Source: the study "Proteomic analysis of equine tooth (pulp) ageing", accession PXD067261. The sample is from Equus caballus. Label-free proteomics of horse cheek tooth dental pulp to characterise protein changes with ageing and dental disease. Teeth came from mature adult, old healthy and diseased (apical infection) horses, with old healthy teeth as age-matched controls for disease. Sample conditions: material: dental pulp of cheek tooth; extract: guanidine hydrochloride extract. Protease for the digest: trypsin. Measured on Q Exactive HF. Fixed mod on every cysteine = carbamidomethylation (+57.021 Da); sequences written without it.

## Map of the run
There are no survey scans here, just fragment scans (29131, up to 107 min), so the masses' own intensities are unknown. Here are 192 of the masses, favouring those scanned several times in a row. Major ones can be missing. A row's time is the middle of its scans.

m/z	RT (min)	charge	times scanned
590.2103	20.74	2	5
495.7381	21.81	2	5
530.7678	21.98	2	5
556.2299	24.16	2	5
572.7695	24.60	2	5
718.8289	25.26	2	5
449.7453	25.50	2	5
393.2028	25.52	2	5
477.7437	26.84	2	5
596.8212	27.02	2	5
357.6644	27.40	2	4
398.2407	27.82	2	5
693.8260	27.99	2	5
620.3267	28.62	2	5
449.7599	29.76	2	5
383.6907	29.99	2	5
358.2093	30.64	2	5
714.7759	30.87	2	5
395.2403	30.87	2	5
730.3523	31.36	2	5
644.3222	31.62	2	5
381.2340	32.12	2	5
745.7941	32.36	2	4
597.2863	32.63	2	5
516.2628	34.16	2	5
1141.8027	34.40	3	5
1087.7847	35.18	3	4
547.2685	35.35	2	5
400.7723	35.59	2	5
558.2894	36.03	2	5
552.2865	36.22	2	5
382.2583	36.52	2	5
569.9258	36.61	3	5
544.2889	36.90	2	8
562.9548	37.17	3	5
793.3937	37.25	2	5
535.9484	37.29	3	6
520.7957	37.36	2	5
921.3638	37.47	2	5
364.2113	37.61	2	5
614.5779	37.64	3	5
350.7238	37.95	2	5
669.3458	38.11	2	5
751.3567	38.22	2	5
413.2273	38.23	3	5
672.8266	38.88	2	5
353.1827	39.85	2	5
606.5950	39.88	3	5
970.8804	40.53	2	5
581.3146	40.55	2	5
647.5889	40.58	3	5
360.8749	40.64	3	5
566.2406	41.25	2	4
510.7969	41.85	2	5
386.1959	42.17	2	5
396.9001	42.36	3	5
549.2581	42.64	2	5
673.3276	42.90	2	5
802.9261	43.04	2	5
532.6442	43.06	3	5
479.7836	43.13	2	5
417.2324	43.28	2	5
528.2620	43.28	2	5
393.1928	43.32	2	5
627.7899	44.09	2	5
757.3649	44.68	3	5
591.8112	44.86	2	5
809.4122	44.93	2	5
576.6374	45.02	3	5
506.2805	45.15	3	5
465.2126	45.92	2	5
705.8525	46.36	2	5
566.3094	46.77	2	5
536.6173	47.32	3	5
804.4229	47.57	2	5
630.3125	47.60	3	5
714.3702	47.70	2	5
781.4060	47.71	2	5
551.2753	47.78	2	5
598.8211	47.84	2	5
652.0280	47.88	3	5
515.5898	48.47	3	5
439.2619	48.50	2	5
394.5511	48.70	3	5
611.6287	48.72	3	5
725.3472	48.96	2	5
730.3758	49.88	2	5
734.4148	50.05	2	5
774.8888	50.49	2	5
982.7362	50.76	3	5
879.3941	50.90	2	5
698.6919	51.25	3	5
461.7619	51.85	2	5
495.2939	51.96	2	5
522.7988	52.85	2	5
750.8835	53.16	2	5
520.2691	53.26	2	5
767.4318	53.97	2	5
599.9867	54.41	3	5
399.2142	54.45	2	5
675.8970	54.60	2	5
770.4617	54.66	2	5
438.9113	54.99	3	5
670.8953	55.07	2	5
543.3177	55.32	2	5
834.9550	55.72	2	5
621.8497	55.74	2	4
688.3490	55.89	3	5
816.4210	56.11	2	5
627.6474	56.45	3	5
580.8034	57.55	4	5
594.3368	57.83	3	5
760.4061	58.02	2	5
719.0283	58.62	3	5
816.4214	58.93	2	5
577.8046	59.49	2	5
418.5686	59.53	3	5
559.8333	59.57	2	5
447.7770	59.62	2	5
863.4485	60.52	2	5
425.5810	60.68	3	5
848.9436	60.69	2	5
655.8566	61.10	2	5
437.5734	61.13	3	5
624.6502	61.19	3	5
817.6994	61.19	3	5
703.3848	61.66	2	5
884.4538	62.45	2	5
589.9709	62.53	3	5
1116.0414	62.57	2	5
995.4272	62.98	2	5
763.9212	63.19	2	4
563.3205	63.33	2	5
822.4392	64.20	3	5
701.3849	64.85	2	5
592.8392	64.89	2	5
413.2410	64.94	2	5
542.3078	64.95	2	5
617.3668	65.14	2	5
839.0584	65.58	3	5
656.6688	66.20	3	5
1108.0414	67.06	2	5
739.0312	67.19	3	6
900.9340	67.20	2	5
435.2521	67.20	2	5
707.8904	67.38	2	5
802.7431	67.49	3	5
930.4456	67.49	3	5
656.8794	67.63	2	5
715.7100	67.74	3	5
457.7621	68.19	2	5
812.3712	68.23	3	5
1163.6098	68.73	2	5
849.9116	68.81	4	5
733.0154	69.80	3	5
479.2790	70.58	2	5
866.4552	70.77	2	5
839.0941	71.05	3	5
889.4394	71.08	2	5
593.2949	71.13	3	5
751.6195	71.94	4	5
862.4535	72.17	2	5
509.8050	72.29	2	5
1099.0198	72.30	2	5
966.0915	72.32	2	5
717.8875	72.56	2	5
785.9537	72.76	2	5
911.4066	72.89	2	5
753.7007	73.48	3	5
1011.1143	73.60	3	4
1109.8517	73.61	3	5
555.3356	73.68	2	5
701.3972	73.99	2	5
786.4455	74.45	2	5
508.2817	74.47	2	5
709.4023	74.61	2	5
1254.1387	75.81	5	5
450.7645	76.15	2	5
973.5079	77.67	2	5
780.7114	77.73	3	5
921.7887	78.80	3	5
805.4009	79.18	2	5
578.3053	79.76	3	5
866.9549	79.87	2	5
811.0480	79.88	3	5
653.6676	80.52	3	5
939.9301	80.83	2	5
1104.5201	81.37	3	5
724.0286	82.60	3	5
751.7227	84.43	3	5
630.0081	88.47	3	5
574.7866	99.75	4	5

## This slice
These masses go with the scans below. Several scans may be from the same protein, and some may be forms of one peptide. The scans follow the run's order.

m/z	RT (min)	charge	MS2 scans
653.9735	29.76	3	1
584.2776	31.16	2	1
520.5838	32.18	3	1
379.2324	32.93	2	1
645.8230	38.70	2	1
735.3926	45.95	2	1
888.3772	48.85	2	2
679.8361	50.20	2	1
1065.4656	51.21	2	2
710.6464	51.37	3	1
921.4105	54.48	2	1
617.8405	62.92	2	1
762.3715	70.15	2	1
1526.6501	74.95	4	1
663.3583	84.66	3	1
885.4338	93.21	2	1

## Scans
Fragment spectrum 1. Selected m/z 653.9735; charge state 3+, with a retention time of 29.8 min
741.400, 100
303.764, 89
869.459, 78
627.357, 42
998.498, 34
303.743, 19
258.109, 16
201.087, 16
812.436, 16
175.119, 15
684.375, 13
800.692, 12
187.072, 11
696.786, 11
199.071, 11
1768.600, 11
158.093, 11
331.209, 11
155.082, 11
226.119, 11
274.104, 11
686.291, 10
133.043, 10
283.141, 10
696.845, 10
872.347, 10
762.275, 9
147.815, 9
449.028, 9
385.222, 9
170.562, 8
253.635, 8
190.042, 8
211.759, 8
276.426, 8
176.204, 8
Putative peptide: QAASCVSEGAEGAGGPQAGVR selected as M+1
How sure: strong
Lower-ranked matches: none
Identified fragments:
| m/z | ion |
|---|---|
| 133.04 | C(cam) immonium |
| 155.08 | internal GP |
| 158.09 | y1-NH3 |
| 175.12 | y1 |
| 187.07 | internal EG |
| 201.09 | internal AE |
| 226.12 | internal PQ |
| 258.11 | internal EGA |
| 274.10 | internal SEG |
| 283.14 | internal GPQ |
| 331.21 | y3 |
| 385.22 | y4-NH3 |
| 627.36 | y6 |
| 684.38 | y7 |
| 686.29 | b7-H2O |
| 741.40 | y8 |
| 812.44 | y9 |
| 869.46 | y10 |
| 872.35 | b9-H2O |
| 998.50 | y11 |

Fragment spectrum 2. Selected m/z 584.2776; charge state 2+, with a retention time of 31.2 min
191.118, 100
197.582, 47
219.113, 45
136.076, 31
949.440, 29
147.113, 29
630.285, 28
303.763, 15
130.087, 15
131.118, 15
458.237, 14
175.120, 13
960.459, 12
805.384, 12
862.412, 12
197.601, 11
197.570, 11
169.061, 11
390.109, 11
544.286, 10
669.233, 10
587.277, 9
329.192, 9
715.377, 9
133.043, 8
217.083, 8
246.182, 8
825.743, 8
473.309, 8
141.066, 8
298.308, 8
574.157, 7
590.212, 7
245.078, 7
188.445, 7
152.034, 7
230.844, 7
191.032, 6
Putative peptide: FASGGCDNLVK
How sure: very strong
Lower-ranked matches: none
Identified fragments:
| m/z | ion |
|---|---|
| 130.09 | y1-NH3 |
| 133.04 | C(cam) immonium |
| 147.11 | y1 |
| 191.12 | a2 |
| 219.11 | b2 |
| 246.18 | y2 |
| 390.11 | internal CDN |
| 473.31 | y4 |
| 805.38 | y7 |
| 862.41 | y8 |
| 949.44 | y9 |

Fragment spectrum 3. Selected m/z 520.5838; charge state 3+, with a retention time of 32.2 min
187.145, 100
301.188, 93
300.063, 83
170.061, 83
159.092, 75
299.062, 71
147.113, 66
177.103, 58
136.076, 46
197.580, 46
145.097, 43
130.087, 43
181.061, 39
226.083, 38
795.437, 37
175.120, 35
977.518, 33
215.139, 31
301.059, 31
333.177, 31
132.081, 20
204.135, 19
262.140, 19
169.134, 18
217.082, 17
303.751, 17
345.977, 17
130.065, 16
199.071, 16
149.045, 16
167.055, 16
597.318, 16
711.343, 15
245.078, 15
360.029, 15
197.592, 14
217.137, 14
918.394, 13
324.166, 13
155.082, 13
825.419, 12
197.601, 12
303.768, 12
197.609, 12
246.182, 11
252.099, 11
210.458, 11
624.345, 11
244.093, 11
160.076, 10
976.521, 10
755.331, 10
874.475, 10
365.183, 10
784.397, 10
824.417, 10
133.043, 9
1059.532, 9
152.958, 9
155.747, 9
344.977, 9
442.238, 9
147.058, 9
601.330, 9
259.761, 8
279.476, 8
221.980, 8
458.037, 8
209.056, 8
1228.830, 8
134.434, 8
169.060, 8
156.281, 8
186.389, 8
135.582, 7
Putative peptide: unknown

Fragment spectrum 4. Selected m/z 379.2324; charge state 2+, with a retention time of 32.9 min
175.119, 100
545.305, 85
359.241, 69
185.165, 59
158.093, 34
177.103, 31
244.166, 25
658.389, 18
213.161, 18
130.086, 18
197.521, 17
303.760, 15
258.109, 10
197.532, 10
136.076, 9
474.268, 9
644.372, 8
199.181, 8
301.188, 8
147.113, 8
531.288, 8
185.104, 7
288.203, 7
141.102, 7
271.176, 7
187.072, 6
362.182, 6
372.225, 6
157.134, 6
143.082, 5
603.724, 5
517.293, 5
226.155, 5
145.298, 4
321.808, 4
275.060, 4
Putative peptide: VLADALR
How sure: very strong
Lower-ranked matches: none
Identified fragments:
| m/z | ion |
|---|---|
| 158.09 | y1-NH3 |
| 175.12 | y1 |
| 185.17 | a2 |
| 187.07 | internal AD |
| 213.16 | b2 |
| 258.11 | internal ADA |
| 271.18 | y2-NH3 |
| 288.20 | y2 |
| 359.24 | y3 |
| 474.27 | y4 |
| 545.31 | y5 |
| 658.39 | y6 |

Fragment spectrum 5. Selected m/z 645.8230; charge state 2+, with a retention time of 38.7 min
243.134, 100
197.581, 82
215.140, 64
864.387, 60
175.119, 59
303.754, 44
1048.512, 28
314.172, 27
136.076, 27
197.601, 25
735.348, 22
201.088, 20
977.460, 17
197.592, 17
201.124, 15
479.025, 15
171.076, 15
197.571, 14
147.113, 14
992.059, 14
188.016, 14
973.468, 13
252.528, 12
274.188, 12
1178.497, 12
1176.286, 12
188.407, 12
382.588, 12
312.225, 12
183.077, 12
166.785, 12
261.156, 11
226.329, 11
Putative peptide: LEALETACEVR
How sure: very strong
Lower-ranked matches: none
Identified fragments:
| m/z | ion |
|---|---|
| 175.12 | y1 |
| 183.08 | internal EA-H2O |
| 201.09 | internal EA |
| 215.14 | a2 |
| 243.13 | b2 |
| 274.19 | y2 |
| 314.17 | b3 |
| 735.35 | y6 |
| 864.39 | y7 |
| 1048.51 | y9 |

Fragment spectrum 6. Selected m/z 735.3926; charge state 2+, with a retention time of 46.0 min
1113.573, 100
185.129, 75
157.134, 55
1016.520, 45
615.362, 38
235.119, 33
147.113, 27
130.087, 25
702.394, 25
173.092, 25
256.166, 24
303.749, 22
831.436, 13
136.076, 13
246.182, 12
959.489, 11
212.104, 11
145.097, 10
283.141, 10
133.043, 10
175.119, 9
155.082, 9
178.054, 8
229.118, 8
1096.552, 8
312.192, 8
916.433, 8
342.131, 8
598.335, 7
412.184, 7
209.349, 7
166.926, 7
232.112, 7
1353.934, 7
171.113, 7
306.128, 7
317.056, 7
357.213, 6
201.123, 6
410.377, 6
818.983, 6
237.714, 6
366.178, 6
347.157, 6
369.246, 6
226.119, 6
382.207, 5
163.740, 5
Putative peptide: ALATPGGAESPPVFR
How sure: very strong
Lower-ranked matches: none
Identified fragments:
| m/z | ion |
|---|---|
| 145.10 | internal AT-CO |
| 155.08 | internal PG |
| 157.13 | a2 |
| 173.09 | internal AT |
| 175.12 | y1 |
| 185.13 | b2 |
| 212.10 | internal PGG |
| 256.17 | b3 |
| 283.14 | internal PGGA |
| 357.21 | b4 |
| 412.18 | internal PGGAE |
| 598.34 | y5-NH3 |
| 615.36 | y5 |
| 702.39 | y6 |
| 831.44 | y7 |
| 959.49 | y9 |
| 1016.52 | y10 |
| 1096.55 | y11-NH3 |
| 1113.57 | y11 |

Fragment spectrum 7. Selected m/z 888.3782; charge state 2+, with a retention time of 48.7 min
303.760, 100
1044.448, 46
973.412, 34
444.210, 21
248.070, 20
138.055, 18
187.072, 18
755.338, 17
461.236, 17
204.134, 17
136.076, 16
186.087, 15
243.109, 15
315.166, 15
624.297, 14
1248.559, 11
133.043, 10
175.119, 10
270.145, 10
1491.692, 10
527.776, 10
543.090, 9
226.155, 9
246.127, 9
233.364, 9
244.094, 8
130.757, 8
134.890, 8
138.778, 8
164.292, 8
Putative peptide: ADGQSCLASMMYQEGK
How sure: very strong
Lower-ranked matches: none
Identified fragments:
| m/z | ion |
|---|---|
| 133.04 | C(cam) immonium |
| 136.08 | Y immonium |
| 186.09 | internal GQ |
| 187.07 | b2 |
| 204.13 | y2 |
| 244.09 | b3 |
| 248.07 | internal SC |
| 315.17 | y3-H2O |
| 444.21 | y4-NH3 |
| 461.24 | y4 |
| 624.30 | y5 |
| 755.34 | y6 |
| 973.41 | y8 |
| 1044.45 | y9 |

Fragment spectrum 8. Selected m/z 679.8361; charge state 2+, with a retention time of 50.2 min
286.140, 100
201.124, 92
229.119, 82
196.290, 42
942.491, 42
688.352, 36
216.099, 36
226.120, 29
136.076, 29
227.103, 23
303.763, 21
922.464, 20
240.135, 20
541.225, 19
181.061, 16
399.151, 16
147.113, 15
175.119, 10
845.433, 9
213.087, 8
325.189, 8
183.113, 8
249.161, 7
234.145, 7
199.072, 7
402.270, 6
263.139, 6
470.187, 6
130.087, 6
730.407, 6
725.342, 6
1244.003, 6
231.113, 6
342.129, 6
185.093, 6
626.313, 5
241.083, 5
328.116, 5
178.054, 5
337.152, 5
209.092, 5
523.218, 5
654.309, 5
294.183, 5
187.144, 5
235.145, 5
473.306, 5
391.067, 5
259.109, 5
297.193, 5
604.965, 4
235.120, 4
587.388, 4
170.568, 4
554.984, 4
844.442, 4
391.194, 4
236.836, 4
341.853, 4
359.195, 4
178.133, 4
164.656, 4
Putative peptide: DLGMPDGEAALAAK
How sure: very strong
Lower-ranked matches: none
Identified fragments:
| m/z | ion |
|---|---|
| 130.09 | y1-NH3 |
| 147.11 | y1 |
| 185.09 | internal PD-CO |
| 201.12 | a2 |
| 213.09 | internal PD |
| 229.12 | b2 |
| 286.14 | b3 |
| 399.15 | internal PDGE |
| 402.27 | y4 |
| 470.19 | internal PDGEA |
| 473.31 | y5 |
| 541.23 | internal PDGEAA |
| 730.41 | y8 |
| 845.43 | y9 |
| 942.49 | y10 |

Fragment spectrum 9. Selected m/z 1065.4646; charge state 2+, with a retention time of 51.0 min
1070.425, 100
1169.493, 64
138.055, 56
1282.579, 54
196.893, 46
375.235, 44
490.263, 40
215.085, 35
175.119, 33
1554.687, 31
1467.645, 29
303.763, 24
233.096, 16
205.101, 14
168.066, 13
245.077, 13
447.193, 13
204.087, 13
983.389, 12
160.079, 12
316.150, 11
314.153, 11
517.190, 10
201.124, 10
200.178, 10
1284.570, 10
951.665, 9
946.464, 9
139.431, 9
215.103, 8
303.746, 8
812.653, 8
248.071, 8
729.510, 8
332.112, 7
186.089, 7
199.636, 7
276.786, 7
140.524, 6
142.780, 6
Putative peptide: MTVDESGQLVSCSMDDTVR
How sure: very strong
Lower-ranked matches: none
Identified fragments:
| m/z | ion |
|---|---|
| 175.12 | y1 |
| 186.09 | internal GQ |
| 201.12 | internal TV |
| 205.10 | a2 |
| 215.09 | b2-H2O |
| 215.10 | internal VD |
| 233.10 | b2 |
| 245.08 | internal DE |
| 248.07 | internal SC |
| 314.15 | b3-H2O |
| 316.15 | internal TVD |
| 332.11 | internal DES |
| 375.24 | y3 |
| 447.19 | b4 |
| 490.26 | y4 |
| 983.39 | y8 |
| 1070.43 | y9 |
| 1169.49 | y10 |
| 1282.58 | y11 |
| 1467.65 | y13 |
| 1554.69 | y14 |

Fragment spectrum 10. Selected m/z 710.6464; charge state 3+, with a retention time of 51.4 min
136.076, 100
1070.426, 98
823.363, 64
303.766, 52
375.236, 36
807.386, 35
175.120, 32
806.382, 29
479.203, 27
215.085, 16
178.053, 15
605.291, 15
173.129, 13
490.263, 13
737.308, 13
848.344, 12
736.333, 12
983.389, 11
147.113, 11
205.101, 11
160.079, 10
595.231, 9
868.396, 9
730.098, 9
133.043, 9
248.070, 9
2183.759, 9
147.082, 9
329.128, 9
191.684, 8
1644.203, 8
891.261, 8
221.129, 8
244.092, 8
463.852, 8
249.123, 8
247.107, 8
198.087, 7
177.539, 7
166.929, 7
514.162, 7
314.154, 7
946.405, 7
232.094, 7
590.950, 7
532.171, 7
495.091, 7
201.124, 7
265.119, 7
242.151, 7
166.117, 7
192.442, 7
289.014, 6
The same neutral mass as scan 9, at another charge and at about the same time. Shared peaks include scan 9's y1, y3, y4, y8 and y9.
Putative peptide: MTVDESGQLVSCSMDDTVR
How sure: very strong
Lower-ranked matches: none
Identified fragments:
| m/z | ion |
|---|---|
| 133.04 | C(cam) immonium |
| 175.12 | y1 |
| 205.10 | a2 |
| 215.09 | b2-H2O |
| 314.15 | b3-H2O |
| 375.24 | y3 |
| 490.26 | y4 |
| 605.29 | y5 |
| 736.33 | y6 |
| 823.36 | y7 |
| 848.34 | b8 |
| 983.39 | y8 |
| 1070.43 | y9 |

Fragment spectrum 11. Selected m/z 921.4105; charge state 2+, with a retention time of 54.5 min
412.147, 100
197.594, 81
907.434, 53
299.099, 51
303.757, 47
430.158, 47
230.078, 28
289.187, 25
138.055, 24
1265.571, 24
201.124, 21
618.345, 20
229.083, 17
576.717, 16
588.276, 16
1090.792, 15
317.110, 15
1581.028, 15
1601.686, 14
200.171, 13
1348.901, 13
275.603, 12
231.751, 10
Putative peptide: (+42.01)-ADNSFSDGVSSDSLEAAK
How sure: strong
Lower-ranked matches: none
Identified fragments:
| m/z | ion |
|---|---|
| 201.12 | y2-NH3 |
| 229.08 | b2 |
| 230.08 | internal DN |
| 289.19 | y3 |
| 299.10 | internal DNS-H2O |
| 317.11 | internal DNS |
| 412.15 | b4-H2O |
| 430.16 | b4 |
| 618.35 | y6 |
| 907.43 | y9 |
| 1265.57 | y13 |

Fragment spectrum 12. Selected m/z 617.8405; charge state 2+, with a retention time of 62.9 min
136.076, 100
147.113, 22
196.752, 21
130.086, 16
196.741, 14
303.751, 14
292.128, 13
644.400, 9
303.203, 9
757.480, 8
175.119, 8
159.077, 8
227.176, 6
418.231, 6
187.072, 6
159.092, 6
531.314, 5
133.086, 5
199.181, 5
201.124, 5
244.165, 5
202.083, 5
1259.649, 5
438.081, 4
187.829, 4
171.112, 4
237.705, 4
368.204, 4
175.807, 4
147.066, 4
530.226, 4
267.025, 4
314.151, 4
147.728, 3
Putative peptide: DAYQLILDGVK
How sure: very strong
Lower-ranked matches: none
Identified fragments:
| m/z | ion |
|---|---|
| 130.09 | y1-NH3 |
| 136.08 | Y immonium |
| 147.11 | y1 |
| 159.08 | a2 |
| 187.07 | b2 |
| 199.18 | internal LI-CO |
| 227.18 | internal LI |
| 292.13 | internal YQ |
| 303.20 | y3 |
| 418.23 | y4 |
| 531.31 | y5 |
| 644.40 | y6 |
| 757.48 | y7 |

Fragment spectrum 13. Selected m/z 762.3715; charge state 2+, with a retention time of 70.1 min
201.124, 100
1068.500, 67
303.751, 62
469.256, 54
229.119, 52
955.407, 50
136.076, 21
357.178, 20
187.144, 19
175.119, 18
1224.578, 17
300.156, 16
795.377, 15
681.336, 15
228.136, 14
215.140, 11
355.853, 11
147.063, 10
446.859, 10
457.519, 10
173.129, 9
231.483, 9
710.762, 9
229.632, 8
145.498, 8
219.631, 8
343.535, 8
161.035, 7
Putative peptide: DIAGVLCNPDFFR
How sure: very strong
Lower-ranked matches: none
Identified fragments:
| m/z | ion |
|---|---|
| 175.12 | y1 |
| 201.12 | a2 |
| 228.14 | internal AGV |
| 229.12 | b2 |
| 300.16 | b3 |
| 357.18 | b4 |
| 469.26 | y3 |
| 681.34 | y5 |
| 795.38 | y6 |
| 955.41 | y7 |
| 1068.50 | y8 |
| 1224.58 | y10 |

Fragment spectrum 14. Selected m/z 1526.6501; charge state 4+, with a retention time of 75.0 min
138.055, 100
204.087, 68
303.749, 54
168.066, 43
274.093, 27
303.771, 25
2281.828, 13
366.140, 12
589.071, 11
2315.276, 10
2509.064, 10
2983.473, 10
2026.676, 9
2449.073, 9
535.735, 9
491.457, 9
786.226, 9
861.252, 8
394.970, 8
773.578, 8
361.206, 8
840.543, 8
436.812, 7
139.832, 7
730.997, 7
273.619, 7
Putative peptide: unidentified

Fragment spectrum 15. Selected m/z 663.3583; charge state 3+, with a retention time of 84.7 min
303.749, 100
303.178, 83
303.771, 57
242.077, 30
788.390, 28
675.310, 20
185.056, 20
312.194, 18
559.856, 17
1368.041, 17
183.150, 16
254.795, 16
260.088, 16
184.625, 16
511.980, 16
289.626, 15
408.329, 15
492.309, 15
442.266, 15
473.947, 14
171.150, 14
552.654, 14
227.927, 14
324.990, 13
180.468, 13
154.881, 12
Putative peptide: DSGLFGVPLTVLLEQDQR selected as M+1
How sure: weak
Lower-ranked matches: none
Identified fragments:
| m/z | ion |
|---|---|
| 185.06 | b2-H2O |
| 242.08 | b3-H2O |
| 260.09 | b3 |
| 303.18 | y2 |
| 312.19 | internal PLT |
| 675.31 | y5 |
| 788.39 | y6 |

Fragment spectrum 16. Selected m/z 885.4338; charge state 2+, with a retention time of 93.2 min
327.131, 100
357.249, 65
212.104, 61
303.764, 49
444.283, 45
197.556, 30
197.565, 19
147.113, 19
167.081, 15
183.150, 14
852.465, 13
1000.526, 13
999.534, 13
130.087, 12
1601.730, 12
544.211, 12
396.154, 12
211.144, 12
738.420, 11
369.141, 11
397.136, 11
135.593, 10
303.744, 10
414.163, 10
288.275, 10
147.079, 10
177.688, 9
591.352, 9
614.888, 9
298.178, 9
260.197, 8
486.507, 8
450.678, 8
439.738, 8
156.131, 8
Putative peptide: (-17.03)-QVPNDSFFNFFSPLK
How sure: very strong
Lower-ranked matches: none
Identified fragments:
| m/z | ion |
|---|---|
| 130.09 | y1-NH3 |
| 147.11 | y1 |
| 260.20 | y2 |
| 298.18 | internal SPL |
| 327.13 | internal PND |
| 357.25 | y3 |
| 414.16 | internal PNDS |
| 444.28 | y4 |
| 591.35 | y5 |
| 738.42 | y6 |
| 852.47 | y7 |
| 999.53 | y8 |

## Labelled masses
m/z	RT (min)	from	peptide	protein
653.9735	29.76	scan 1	QAASCVSEGAEGAGGPQAGVR selected as M+1	KANK2
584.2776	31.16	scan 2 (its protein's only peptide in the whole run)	FASGGCDNLVK	SEC13 (rests on one peptide)
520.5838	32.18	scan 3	not assigned	-
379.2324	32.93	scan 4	VLADALR	PTGFRN
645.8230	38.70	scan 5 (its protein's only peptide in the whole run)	LEALETACEVR	CC2D1A (rests on one peptide)
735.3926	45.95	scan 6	ALATPGGAESPPVFR	KANK2
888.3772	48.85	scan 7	ADGQSCLASMMYQEGK	SERPINC1
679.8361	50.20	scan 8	DLGMPDGEAALAAK	KANK2
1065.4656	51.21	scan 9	MTVDESGQLVSCSMDDTVR	WDR1
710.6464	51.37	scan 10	MTVDESGQLVSCSMDDTVR	WDR1
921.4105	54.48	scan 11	(+42.01)-ADNSFSDGVSSDSLEAAK	NAP1L4
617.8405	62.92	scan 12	DAYQLILDGVK	API5
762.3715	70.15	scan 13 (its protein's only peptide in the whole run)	DIAGVLCNPDFFR	NQO2 (rests on one peptide)
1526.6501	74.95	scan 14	not assigned	-
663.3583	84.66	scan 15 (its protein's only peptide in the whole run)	DSGLFGVPLTVLLEQDQR selected as M+1 (uncertain)	ARHGAP18, if the peptide is right (rests on one peptide)
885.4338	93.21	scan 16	(-17.03)-QVPNDSFFNFFSPLK	NAP1L4

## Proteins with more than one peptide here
- Scans 1, 6 and 8: 3 peptides of KN motif and ankyrin repeat domain-containing protein 2 (KANK2, A0A3Q2L1H9). These scans cover residues 241-254, 332-346 and 424-444 of its 815 residues.
- Scans 11 and 16: 2 peptides of Nucleosome assembly protein 1 like 4 (NAP1L4, A0A3Q2HV51). These scans cover residues 22-39 and 303-317 of its 395 residues.